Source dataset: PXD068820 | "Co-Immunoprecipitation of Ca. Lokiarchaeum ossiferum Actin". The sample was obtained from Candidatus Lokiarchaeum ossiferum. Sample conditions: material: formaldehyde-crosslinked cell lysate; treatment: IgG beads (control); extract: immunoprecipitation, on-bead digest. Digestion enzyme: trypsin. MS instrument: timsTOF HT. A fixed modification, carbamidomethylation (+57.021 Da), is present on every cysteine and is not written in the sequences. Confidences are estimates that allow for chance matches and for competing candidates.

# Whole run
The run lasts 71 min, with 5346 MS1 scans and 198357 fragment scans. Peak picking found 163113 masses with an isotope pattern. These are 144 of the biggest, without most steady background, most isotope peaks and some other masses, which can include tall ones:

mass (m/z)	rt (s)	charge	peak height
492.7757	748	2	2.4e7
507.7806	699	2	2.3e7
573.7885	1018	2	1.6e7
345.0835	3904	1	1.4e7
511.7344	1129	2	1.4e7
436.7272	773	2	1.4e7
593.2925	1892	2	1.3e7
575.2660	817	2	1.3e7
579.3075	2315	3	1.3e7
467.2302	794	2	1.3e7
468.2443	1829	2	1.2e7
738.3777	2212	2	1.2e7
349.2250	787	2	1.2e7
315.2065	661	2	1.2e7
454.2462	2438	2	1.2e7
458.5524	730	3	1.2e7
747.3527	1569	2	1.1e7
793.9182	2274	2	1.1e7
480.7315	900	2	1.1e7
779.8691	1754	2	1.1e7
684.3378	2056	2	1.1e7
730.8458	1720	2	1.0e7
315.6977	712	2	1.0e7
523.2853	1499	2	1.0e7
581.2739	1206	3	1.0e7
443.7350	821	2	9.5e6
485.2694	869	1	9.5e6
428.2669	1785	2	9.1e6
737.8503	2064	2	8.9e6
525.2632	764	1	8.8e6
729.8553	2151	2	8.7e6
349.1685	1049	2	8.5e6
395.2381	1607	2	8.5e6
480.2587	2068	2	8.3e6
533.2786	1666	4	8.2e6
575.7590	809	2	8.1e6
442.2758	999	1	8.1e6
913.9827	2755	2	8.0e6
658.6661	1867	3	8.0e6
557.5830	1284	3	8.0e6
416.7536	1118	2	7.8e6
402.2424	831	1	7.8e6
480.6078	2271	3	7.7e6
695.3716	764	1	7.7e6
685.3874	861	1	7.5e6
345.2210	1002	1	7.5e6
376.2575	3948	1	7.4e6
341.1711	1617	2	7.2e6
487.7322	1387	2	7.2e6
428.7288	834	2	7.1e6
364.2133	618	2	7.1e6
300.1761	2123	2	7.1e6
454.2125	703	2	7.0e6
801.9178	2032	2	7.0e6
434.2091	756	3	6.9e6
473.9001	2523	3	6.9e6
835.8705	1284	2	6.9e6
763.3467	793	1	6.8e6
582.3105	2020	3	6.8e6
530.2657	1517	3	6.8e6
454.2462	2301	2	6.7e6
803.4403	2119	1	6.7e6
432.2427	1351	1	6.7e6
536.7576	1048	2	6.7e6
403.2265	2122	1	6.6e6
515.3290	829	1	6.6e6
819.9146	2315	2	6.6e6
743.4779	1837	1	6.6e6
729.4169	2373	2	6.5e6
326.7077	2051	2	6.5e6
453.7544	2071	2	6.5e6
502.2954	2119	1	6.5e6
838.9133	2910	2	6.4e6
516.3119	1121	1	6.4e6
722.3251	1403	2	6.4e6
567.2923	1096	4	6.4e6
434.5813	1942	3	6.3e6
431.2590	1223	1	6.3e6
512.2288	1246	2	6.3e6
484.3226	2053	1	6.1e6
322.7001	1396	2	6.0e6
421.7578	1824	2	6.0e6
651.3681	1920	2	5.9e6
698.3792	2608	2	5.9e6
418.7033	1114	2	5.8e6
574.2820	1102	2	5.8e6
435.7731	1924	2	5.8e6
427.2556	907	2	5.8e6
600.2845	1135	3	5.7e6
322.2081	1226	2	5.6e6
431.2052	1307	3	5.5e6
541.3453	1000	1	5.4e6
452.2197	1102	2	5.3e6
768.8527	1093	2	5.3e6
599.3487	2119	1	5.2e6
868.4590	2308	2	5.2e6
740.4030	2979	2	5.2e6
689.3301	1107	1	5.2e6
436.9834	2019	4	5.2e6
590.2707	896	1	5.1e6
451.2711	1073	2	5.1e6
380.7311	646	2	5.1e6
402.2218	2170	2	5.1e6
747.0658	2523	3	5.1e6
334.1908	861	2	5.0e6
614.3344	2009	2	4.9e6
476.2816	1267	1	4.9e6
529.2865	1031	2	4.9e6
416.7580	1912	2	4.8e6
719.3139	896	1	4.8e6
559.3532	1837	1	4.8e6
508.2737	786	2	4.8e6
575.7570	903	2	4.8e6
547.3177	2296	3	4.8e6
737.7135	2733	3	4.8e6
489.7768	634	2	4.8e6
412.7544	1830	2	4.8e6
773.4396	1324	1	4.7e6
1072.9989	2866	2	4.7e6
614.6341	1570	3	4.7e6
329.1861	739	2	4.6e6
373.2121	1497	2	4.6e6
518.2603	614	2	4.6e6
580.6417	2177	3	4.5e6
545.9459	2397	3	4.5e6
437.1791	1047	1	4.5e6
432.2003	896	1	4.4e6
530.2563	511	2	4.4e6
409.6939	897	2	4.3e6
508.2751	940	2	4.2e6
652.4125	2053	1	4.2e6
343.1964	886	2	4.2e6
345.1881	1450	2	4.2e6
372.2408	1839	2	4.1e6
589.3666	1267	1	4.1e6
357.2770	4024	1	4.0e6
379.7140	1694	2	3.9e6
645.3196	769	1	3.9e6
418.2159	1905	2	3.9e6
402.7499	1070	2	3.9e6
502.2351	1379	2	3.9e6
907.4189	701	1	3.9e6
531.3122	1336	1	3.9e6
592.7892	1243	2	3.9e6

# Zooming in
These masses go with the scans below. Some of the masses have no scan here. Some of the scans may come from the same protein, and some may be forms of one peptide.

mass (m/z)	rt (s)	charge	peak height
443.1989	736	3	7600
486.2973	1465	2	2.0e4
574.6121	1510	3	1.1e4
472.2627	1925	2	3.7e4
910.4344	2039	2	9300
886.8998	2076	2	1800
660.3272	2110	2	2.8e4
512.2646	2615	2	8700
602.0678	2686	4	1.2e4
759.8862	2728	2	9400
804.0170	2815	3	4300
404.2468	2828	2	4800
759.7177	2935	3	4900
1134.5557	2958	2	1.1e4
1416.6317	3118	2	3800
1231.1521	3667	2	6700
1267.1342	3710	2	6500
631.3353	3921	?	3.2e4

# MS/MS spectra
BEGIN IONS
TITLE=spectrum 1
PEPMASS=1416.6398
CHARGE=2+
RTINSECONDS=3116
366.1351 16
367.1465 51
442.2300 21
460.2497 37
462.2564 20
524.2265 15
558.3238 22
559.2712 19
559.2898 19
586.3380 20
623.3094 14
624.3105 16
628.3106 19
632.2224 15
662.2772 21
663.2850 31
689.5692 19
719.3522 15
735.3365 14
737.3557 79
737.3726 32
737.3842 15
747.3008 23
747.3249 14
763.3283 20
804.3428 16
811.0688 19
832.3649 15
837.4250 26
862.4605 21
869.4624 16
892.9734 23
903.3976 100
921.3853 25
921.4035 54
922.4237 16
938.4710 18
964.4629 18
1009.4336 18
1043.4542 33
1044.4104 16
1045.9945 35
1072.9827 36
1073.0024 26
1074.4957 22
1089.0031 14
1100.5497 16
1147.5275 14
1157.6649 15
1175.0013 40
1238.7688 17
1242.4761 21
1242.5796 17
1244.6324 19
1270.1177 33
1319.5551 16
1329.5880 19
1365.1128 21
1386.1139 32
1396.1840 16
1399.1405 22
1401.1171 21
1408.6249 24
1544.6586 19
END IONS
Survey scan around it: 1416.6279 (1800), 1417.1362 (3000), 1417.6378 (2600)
Fragment matches:
460.2497,y4
623.3094,y5
737.3557,y6
1100.5497,y9
662.2772,b6
763.3283,b7
921.4035,b9
1544.6586,b14
719.3522,y6-H2O
832.3649,b8-H2O
903.3976,b9-H2O
1147.5275,b11-H2O
735.3365,a7
Candidate: SDMSQLTSAPFYDTSTYTVNYPSTR
Confidence: highly likely, 90%

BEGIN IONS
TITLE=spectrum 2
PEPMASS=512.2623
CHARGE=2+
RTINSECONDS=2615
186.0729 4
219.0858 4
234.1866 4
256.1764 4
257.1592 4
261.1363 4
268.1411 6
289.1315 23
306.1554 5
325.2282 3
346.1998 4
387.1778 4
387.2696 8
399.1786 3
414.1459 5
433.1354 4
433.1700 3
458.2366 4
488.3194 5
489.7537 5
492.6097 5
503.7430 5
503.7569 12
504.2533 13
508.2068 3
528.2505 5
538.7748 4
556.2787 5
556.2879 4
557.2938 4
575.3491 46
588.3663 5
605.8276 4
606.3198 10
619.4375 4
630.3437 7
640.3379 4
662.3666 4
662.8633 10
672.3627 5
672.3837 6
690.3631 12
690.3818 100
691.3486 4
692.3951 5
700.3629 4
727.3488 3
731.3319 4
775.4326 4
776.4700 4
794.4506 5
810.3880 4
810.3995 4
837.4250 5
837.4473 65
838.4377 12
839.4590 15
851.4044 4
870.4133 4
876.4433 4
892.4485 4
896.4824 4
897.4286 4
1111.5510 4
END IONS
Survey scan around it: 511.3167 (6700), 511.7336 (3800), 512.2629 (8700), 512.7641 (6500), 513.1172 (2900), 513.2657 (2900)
Fragment matches:
387.2696,y3
488.3194,y4
575.3491,y5
690.3818,y6
837.4473,y7
256.1764,y2-H2O
257.1592,y2-NH3
672.3627,y6-H2O
306.1554,a2
503.7569,precursor-NH3^2
Candidate: WFDSTLVR
Confidence: almost certain, 99%

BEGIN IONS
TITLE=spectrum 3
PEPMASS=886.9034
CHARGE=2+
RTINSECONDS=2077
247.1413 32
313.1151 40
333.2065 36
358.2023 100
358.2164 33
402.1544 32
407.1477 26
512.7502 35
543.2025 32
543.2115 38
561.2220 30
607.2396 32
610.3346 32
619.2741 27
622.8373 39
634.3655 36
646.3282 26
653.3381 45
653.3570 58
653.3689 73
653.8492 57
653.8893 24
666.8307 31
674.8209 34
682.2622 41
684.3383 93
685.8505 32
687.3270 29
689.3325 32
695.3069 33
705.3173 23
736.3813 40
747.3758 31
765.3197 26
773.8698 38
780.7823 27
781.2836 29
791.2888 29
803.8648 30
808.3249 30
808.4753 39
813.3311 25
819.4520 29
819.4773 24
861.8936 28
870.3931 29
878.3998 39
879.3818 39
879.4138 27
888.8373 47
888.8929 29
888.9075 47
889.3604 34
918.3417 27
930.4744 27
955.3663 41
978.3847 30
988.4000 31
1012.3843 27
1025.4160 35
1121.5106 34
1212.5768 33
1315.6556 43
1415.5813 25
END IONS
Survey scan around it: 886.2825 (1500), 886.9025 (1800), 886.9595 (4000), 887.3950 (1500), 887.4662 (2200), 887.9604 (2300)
Fragment matches:
358.2023,y3
634.3655,y5
819.4520,y7
1212.5768,y10
561.2220,b5
1025.4160,b9
1415.5813,b12
930.4744,y8-H2O
313.1151,b3-H2O
543.2025,b5-H2O
878.3998,precursor-NH3^2
Candidate: DNTETYTEANYLPNK
Confidence: highly likely, 90%

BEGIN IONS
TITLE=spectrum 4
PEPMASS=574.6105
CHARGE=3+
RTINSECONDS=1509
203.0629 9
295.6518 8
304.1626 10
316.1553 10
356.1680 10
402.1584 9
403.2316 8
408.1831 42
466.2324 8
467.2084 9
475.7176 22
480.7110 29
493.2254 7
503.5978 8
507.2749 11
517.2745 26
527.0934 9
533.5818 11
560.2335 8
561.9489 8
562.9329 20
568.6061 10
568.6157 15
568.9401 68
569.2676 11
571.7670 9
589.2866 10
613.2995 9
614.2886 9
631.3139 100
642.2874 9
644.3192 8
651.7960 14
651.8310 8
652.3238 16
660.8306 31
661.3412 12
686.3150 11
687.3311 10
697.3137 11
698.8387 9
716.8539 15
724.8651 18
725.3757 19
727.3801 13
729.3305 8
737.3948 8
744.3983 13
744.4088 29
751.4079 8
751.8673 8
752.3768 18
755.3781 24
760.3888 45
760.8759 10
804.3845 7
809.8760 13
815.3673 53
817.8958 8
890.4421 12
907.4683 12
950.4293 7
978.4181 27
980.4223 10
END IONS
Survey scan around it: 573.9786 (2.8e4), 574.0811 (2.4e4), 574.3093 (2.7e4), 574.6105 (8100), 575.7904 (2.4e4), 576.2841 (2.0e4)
Fragment matches:
304.1626,y2
403.2316,y3
517.2745,y4
631.3139,y5
316.1553,y5^2
744.3983,y6
907.4683,y7
660.8306,y10^2
724.8651,y11^2
760.3888,y12^2
817.8958,y13^2
203.0629,b2
402.1584,b4
686.3150,b6
815.3673,b7
408.1831,b7^2
978.4181,b8
613.2995,y5-H2O
614.2886,y5-NH3
727.3801,y6-NH3
890.4421,y7-NH3
651.8310,y10-H2O^2
652.3238,y10-NH3^2
751.8673,y12-NH3^2
480.7110,b8-H2O^2
651.7960,b11-NH3^2
950.4293,a8
568.6061,precursor-H2O^3
568.9401,precursor-NH3^3
Candidate: SDAQRQEYLNNVER
Confidence: almost certain, 99%

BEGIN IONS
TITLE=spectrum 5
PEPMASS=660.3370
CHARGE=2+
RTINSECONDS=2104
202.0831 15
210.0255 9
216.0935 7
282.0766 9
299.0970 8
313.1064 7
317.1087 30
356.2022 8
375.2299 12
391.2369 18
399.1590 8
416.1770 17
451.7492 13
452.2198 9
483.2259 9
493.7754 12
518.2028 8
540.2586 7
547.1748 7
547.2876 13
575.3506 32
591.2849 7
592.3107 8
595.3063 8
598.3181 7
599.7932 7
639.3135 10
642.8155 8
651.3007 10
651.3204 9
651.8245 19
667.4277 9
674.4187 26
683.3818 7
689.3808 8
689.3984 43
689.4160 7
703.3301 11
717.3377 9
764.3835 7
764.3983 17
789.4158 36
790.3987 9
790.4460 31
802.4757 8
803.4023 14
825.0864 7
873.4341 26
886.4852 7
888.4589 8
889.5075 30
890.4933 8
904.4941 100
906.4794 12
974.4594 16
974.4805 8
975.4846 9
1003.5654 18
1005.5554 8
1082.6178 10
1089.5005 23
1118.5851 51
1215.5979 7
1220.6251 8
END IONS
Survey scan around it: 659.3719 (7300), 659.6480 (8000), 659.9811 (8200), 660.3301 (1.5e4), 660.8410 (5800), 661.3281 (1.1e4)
Fragment matches:
391.2369,y3
689.3984,y6
790.4460,y7
904.4941,y8
1003.5654,y9
1118.5851,y10
202.0831,b2
317.1087,b3
416.1770,b4
886.4852,y8-H2O
493.7754,y9-NH3^2
299.0970,b3-H2O
651.3204,precursor-H2O^2
651.8245,precursor-NH3^2
Candidate: NSDVNTANIMLK
Confidence: almost certain, 99%

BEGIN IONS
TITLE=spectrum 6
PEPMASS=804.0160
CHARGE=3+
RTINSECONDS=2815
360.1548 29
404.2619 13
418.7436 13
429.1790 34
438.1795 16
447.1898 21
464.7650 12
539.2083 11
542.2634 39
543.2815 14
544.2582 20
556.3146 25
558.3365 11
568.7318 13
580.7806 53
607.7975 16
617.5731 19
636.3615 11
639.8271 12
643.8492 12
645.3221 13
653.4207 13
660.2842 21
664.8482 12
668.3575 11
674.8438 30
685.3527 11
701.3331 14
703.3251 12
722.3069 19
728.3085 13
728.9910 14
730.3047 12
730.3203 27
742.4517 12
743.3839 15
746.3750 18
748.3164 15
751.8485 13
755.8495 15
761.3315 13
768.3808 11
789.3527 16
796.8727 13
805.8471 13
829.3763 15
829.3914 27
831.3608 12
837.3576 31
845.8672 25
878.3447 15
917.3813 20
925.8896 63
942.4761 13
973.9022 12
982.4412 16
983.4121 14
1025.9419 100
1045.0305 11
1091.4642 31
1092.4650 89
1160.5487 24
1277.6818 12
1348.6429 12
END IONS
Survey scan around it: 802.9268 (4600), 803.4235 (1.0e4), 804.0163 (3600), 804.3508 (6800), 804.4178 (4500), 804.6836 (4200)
Fragment matches:
544.2582,y4
730.3203,y6
829.3914,y7
942.4761,y8
1160.5487,y10
580.7806,y10^2
845.8672,y15^2
925.8896,y16^2
982.4412,y17^2
1025.9419,y18^2
1091.4642,y19^2
360.1548,b3
447.1898,b4
837.3576,y15-NH3^2
917.3813,y16-NH3^2
973.9022,y17-NH3^2
429.1790,b4-H2O
542.2634,b5-H2O
Candidate: DIMSLCNGCAQSMIVADHEMK
Confidence: almost certain, 99%

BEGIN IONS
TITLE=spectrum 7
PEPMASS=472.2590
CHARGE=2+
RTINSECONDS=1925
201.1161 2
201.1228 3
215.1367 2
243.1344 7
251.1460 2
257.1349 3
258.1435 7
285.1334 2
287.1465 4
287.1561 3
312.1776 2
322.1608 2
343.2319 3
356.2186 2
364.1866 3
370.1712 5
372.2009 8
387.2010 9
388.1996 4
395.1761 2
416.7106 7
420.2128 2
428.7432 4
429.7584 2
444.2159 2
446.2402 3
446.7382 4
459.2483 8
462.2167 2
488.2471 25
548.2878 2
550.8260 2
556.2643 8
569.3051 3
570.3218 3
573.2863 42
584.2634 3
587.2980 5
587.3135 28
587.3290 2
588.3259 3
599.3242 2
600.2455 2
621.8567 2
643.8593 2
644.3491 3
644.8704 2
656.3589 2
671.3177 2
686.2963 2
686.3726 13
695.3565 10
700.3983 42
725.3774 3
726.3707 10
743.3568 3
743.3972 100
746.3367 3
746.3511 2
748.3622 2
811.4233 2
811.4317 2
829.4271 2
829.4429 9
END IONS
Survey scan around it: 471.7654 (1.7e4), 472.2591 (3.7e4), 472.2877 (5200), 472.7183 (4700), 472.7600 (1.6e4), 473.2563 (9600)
Fragment matches:
312.1776,y2
459.2483,y3
573.2863,y4
287.1465,y4^2
686.3726,y5
743.3972,y6
372.2009,y6^2
428.7432,y7^2
201.1228,b2
258.1435,b3
556.2643,y4-NH3
726.3707,y6-NH3
285.1334,internal-FH
Candidate: SLGLNFHR
Confidence: almost certain, 99%

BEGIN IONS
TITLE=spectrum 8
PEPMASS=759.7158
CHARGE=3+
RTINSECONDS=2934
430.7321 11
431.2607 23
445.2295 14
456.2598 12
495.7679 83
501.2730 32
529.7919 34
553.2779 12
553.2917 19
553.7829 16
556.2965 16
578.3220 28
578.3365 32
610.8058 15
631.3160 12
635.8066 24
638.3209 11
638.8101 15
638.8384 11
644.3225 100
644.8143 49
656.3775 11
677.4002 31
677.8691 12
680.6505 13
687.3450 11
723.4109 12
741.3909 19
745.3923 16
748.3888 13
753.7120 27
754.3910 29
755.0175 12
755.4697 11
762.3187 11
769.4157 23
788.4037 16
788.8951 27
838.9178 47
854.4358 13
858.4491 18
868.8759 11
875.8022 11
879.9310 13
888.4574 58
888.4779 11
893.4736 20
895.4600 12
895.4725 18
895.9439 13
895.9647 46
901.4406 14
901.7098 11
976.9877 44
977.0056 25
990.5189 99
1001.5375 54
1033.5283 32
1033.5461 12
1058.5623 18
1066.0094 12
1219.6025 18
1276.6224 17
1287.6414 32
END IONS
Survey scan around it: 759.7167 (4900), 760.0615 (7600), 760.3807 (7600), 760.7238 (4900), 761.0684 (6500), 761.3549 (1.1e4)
Fragment matches:
431.2607,y4
578.3365,y5
677.4002,y6
893.4736,y8
990.5189,y9
495.7679,y9^2
553.2779,y10^2
1219.6025,y11
1276.6224,y12
638.8101,y12^2
456.2598,b4
741.3909,b7
888.4574,b8
1001.5375,b9
501.2730,b9^2
1058.5623,b10
529.7919,b10^2
1287.6414,b12
644.3225,b12^2
1066.0094,b20^2
635.8066,b12-NH3^2
753.7120,precursor-H2O^3
553.7829,y10^2 isotope
Candidate: LEGRPSTFIGNDPSEVFGNIK
Confidence: almost certain, 99%

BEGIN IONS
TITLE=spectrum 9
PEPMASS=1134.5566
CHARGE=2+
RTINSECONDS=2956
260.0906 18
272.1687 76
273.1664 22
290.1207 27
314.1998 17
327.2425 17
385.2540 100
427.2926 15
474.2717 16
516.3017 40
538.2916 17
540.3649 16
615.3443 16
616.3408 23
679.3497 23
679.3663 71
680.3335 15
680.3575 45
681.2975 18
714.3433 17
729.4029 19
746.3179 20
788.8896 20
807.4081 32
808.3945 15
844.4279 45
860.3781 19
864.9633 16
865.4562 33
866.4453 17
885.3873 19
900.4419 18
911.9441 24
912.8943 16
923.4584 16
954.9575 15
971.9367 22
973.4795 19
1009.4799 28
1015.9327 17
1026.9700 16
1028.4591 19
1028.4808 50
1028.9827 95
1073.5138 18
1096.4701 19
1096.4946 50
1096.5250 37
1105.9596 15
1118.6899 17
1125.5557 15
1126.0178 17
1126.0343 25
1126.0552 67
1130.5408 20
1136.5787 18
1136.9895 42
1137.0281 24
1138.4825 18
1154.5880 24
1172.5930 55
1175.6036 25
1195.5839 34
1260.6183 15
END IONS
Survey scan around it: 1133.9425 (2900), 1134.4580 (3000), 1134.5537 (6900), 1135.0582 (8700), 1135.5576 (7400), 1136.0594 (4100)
Fragment matches:
272.1687,y2
385.2540,y3
516.3017,y4
679.3663,y5
807.4081,y7
1009.4799,y9
1096.4946,y10
1195.5839,y11
971.9367,y18^2
1028.4808,y19^2
427.2926,b4
615.3443,b6
729.4029,b7
844.4279,b8
1073.5138,b10
1172.5930,b11
912.8943,y17-NH3^2
1154.5880,b11-H2O
1125.5557,precursor-H2O^2
1126.0343,precursor-NH3^2
260.0906,internal-SDG
1028.9827,y19^2 isotope
Candidate: IVITGMNDQTVSSDGAYMIPR
Confidence: almost certain, 99%

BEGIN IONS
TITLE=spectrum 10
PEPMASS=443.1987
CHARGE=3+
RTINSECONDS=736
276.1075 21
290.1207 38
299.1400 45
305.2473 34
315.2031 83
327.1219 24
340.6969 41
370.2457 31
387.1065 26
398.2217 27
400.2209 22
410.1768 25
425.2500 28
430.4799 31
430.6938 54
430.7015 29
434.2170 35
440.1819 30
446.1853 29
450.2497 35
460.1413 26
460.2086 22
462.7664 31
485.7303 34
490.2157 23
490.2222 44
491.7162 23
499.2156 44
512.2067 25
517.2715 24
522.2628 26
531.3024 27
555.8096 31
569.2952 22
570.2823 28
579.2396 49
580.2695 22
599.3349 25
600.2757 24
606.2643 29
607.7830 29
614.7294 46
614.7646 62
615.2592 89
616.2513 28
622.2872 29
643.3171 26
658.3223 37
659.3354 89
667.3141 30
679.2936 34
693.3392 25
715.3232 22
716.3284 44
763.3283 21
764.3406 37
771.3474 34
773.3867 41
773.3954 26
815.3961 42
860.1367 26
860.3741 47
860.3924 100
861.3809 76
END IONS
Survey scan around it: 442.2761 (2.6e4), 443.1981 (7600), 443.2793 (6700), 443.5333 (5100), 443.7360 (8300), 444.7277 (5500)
Fragment matches:
763.3283,y6
860.3741,y7
430.6938,y7^2
499.2156,y8^2
579.2396,y9^2
614.7646,y10^2
410.1768,y10^3
622.2872,b6
Candidate: VACHPGCHYAR
Confidence: highly likely, 85%

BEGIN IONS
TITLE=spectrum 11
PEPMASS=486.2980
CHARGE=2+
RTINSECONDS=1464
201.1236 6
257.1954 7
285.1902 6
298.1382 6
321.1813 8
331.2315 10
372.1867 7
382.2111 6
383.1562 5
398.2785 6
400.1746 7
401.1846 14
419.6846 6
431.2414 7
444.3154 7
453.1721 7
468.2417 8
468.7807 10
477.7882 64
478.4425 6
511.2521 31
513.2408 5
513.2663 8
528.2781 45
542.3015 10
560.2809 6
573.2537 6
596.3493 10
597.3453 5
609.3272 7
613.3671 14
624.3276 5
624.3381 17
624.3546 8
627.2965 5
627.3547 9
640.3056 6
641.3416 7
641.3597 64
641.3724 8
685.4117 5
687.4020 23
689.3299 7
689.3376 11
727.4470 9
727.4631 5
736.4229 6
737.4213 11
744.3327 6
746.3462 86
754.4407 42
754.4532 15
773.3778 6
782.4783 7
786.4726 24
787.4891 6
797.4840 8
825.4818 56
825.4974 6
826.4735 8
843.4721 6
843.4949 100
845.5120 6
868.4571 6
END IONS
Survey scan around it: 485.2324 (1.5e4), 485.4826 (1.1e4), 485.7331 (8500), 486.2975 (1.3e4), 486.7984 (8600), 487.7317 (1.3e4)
Fragment matches:
331.2315,y3
444.3154,y4
687.4020,y6
786.4726,y7
843.4949,y8
285.1902,b3
528.2781,b5
641.3597,b6
321.1813,b6^2
754.4407,b7
825.4818,b8
201.1236,y2-NH3
826.4735,y8-NH3
382.2111,b4-NH3
511.2521,b5-NH3
624.3381,b6-NH3
736.4229,b7-H2O
737.4213,b7-NH3
257.1954,a3
613.3671,a6
797.4840,a8
477.7882,precursor-NH3^2
Candidate: KGVNEILAK
Confidence: almost certain, 99%

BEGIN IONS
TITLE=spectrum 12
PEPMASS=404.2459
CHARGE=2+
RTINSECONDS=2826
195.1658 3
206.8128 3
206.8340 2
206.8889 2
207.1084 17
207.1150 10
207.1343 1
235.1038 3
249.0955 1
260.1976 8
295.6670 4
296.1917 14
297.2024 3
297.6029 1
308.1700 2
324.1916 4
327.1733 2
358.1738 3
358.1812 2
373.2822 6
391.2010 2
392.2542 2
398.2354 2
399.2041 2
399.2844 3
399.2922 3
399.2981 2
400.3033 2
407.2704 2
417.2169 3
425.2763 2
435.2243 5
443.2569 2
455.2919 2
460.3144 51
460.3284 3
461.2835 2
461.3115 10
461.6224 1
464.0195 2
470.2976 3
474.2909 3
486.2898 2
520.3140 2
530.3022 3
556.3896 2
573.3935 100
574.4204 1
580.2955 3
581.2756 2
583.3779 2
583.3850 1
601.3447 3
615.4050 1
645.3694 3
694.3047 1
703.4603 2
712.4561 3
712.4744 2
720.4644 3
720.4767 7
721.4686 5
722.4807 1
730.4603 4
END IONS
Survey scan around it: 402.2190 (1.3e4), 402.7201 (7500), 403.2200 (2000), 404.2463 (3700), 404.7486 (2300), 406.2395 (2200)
Fragment matches:
260.1976,y2
373.2822,y3
460.3144,y4
573.3935,y5
720.4644,y6
235.1038,b2
435.2243,b4
417.2169,b4-H2O
530.3022,b5-H2O
207.1150,a2
Candidate: SFISILK
Confidence: highly likely, 90%

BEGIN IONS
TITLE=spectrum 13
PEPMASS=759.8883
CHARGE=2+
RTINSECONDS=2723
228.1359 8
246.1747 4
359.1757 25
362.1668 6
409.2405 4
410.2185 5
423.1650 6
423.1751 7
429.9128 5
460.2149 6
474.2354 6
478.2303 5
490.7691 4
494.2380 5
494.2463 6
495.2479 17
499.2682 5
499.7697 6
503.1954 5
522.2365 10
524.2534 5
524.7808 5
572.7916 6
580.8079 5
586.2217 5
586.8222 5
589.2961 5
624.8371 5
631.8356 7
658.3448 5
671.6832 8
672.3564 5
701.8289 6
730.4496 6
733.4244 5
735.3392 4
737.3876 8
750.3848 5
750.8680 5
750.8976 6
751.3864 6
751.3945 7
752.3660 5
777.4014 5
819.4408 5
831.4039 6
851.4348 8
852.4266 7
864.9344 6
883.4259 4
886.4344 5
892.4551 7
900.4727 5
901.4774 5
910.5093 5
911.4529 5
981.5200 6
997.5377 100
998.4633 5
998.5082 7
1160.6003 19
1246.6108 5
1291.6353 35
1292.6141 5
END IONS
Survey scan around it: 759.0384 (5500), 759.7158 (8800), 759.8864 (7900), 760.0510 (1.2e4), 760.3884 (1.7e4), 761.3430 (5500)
Fragment matches:
409.2405,y3
900.4727,y7
997.5377,y8
499.2682,y8^2
1160.6003,y9
580.8079,y9^2
1291.6353,y10
228.1359,b2
359.1757,b3
522.2365,b4
701.8289,y11-NH3^2
494.2463,a4
750.8680,precursor-H2O^2
751.3864,precursor-NH3^2
589.2961,internal-PYTNL
752.3660,internal-PYTNLY
499.7697,y8^2 isotope
901.4774,y7 isotope
Candidate: VQMYPYTNLYVK
Confidence: highly likely, 90%

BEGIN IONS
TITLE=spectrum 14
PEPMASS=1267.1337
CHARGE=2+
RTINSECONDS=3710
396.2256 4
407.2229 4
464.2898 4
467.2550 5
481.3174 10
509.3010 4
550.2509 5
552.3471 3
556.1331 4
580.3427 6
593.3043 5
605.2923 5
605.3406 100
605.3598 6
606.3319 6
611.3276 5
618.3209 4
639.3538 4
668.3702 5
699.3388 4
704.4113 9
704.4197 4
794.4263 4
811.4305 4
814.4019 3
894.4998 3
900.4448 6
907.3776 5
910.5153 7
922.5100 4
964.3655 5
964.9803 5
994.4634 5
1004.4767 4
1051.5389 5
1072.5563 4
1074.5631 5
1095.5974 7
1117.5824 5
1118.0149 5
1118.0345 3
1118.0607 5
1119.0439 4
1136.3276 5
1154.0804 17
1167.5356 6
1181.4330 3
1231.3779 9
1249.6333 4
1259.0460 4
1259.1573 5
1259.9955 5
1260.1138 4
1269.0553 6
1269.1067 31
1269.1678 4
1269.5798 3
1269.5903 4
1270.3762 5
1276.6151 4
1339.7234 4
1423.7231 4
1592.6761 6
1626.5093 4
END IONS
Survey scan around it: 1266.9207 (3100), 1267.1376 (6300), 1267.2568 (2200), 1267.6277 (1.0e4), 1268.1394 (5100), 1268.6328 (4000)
Fragment matches:
605.3406,y5
704.4113,y6
1095.5974,y9
1118.0607,y20^2
396.2256,b4
509.3010,b5
580.3427,b6
811.4305,b9
910.5153,b10
1004.4767,y18-NH3^2
481.3174,a5
Candidate: INAPIASGSVSDYYYDLVPGIYR
Confidence: highly likely, 90%

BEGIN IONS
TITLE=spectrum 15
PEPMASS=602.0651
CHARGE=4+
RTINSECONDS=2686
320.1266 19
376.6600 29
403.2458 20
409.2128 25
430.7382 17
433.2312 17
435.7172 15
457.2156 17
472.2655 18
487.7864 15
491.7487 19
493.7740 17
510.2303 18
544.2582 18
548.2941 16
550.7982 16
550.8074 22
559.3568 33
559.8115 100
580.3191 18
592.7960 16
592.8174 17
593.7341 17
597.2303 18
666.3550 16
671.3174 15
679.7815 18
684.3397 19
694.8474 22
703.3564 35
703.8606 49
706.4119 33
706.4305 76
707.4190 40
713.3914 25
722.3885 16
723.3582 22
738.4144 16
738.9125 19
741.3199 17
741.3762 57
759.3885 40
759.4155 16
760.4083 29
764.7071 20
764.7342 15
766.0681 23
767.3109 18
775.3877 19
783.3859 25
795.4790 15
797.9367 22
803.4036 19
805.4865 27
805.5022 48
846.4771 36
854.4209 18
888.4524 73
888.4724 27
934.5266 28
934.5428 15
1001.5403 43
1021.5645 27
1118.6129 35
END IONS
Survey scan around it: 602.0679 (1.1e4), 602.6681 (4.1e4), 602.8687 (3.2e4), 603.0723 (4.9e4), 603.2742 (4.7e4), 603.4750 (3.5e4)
Compared with scan 8, the neutral mass is about 128.11 Da heavier. The peaks in common include scan 8's b7, b8 and b9. Shifted by that mass, divided by the ion's charge: scan 8's y4 to 559.3568 (y5 here), y5 to 706.4305 (y6 here), y8 to 1021.5645 (y9 here), y9 to 1118.6129 (y10 here), y9^2 to 559.8115 (y10^2 here).
Fragment matches:
559.3568,y5
706.4305,y6
805.4865,y7
403.2458,y7^2
934.5428,y8
1021.5645,y9
1118.6129,y10
559.8115,y10^2
759.3885,y14^2
764.7342,y21^3
741.3762,b7
888.4524,b8
1001.5403,b9
550.8074,y10-H2O^2
684.3397,b13-NH3^2
713.3914,a7
Candidate: LEGRPSTFIGNDPSEVFGNIKK
Confidence: highly likely, 90%

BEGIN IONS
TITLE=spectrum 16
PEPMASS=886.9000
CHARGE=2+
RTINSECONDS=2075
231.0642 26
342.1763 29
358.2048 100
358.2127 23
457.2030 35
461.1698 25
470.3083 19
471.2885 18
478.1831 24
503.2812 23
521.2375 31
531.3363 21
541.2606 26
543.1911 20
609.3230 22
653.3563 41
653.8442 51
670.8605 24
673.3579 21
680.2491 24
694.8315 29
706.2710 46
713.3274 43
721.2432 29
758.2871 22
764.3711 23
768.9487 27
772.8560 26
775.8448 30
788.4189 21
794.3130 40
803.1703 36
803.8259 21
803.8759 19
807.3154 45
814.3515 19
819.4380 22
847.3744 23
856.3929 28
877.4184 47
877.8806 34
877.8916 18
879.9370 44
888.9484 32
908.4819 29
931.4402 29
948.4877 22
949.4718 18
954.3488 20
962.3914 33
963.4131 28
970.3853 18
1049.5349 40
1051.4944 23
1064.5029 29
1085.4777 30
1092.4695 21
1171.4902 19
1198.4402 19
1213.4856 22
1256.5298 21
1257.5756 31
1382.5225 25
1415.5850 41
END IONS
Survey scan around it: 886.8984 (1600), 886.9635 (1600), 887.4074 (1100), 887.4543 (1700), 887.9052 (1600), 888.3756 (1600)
The same precursor as scan 3 and at about the same time. The peaks in common include that scan's b12, y3 and y7.
Fragment matches:
358.2048,y3
471.2885,y4
819.4380,y7
948.4877,y8
1049.5349,y9
1415.5850,b12
931.4402,y8-NH3
713.3274,y12-NH3^2
706.2710,b6-H2O
807.3154,b7-H2O
877.8916,precursor-H2O^2
Candidate: DNTETYTEANYLPNK
Confidence: highly likely, 90%

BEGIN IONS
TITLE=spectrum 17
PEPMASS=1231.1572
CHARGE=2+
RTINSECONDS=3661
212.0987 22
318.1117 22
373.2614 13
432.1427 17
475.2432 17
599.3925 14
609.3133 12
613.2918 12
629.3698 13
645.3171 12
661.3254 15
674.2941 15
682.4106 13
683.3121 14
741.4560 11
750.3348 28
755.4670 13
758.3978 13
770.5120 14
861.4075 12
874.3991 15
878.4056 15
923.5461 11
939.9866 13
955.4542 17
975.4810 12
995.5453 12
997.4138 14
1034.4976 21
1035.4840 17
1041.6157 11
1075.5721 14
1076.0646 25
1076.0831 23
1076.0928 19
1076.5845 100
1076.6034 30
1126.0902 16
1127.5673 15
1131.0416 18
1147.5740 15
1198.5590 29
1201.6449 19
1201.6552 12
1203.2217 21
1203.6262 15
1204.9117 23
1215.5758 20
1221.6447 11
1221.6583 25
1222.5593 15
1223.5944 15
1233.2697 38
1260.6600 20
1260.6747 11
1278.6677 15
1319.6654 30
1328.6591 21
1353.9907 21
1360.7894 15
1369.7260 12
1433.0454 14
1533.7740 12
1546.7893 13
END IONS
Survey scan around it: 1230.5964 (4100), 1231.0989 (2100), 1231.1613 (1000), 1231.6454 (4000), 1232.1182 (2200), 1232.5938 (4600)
Fragment matches:
770.5120,y7
1201.6449,y11
1076.0831,y20^2
750.3348,b6
878.4056,b7
1034.4976,b9
1147.5740,b10
1260.6600,b11
Candidate: FYPNVEQGVLISDDNVGIQLIK
Confidence: highly likely, 90%

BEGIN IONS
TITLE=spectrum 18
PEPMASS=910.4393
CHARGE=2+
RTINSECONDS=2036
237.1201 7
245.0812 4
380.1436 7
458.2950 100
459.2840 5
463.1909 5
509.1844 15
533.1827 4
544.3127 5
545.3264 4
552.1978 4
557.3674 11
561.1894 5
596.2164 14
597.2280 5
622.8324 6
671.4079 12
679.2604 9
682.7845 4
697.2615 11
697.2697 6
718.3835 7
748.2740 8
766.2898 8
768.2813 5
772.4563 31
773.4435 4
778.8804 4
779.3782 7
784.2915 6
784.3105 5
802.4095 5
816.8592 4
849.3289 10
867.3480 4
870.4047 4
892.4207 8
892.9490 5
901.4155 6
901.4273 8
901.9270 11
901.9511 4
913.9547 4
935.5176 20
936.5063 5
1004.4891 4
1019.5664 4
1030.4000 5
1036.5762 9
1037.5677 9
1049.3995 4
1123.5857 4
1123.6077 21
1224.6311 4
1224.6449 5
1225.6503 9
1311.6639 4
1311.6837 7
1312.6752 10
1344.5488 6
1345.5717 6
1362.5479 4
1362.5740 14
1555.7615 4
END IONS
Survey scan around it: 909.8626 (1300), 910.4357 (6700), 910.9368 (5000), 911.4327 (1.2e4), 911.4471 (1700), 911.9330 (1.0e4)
Fragment matches:
458.2950,y4
557.3674,y5
671.4079,y6
772.4563,y7
935.5176,y8
1036.5762,y9
1123.6077,y10
1224.6449,y11
1311.6837,y12
1555.7615,y14
380.1436,b3
509.1844,b4
596.2164,b5
697.2697,b6
784.2915,b7
1362.5740,b12
679.2604,b6-H2O
766.2898,b7-H2O
867.3480,b8-H2O
1030.4000,b9-H2O
1344.5488,b12-H2O
237.1201,a2
901.4273,precursor-H2O^2
901.9270,precursor-NH3^2
Candidate: TYDESTSTYTNVPITK
Confidence: almost certain, 99%

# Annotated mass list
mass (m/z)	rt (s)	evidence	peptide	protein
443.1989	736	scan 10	VACHPGCHYAR	H(2):CoB-CoM heterodisulfide,ferredoxin reductase subunit B (A0ABY6HPB2)
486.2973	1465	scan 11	KGVNEILAK	H(2):CoB-CoM heterodisulfide,ferredoxin reductase subunit B (A0ABY6HPB2)
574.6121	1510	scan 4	SDAQRQEYLNNVER	ABC transmembrane type-1 domain-containing protein (A0ABY6HLP8)
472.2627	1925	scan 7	SLGLNFHR	H(2):CoB-CoM heterodisulfide,ferredoxin reductase subunit B (A0ABY6HPB2)
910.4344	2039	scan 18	TYDESTSTYTNVPITK	Uncharacterized protein (A0ABY6HS53)
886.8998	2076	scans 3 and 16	DNTETYTEANYLPNK	dolichyl-phosphooligosaccharide-protein glycotransferase (A0ABY6HV96)
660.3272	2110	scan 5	NSDVNTANIMLK	H(2):CoB-CoM heterodisulfide,ferredoxin reductase subunit B (A0ABY6HPB2)
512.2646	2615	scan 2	WFDSTLVR	dolichyl-phosphooligosaccharide-protein glycotransferase (A0ABY6HV96)
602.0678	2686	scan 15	LEGRPSTFIGNDPSEVFGNIKK	Transcription regulator TrmB N-terminal domain-containing protein (A0ABY6HVX3)
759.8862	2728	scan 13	VQMYPYTNLYVK	Uncharacterized protein (A0ABY6HS53)
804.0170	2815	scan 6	DIMSLCNGCAQSMIVADHEMK	H(2):CoB-CoM heterodisulfide,ferredoxin reductase subunit B (A0ABY6HPB2)
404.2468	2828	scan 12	SFISILK	Transcription regulator TrmB N-terminal domain-containing protein (A0ABY6HVX3)
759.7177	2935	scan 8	LEGRPSTFIGNDPSEVFGNIK	Transcription regulator TrmB N-terminal domain-containing protein (A0ABY6HVX3)
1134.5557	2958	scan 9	IVITGMNDQTVSSDGAYMIPR	dolichyl-phosphooligosaccharide-protein glycotransferase (A0ABY6HV96)
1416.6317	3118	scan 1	SDMSQLTSAPFYDTSTYTVNYPSTR	Uncharacterized protein (A0ABY6HS53)
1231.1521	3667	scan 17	FYPNVEQGVLISDDNVGIQLIK	Transcription regulator TrmB N-terminal domain-containing protein (A0ABY6HVX3)
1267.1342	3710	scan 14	INAPIASGSVSDYYYDLVPGIYR	Uncharacterized protein (A0ABY6HS53)
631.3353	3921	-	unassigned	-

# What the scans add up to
- Scans 1, 13, 14 and 18: 4 peptides of Uncharacterized protein (NEF87_001679, A0ABY6HS53). These scans cover residues 446-468, 509-533, 719-730 and 798-813 of its 1011 residues.
- Scans 2, 3, 9 and 16: 3 peptides of dolichyl-phosphooligosaccharide-protein glycotransferase (NEF87_003538, A0ABY6HV96). These scans cover residues 643-650, 1055-1075 and 1199-1213 of its 1313 residues.
- Scans 5, 6, 7, 10 and 11: 5 peptides of H(2):CoB-CoM heterodisulfide,ferredoxin reductase subunit B (NEF87_001640, A0ABY6HPB2). These scans cover residues 73-93, 100-108, 148-158, 202-213 and 276-283 of its 295 residues.
- Scans 8, 12, 15 and 17: 4 peptides of Transcription regulator TrmB N-terminal domain-containing protein (NEF87_003778, A0ABY6HVX3). These scans cover residues 71-92, 188-194 and 201-222 of its 262 residues.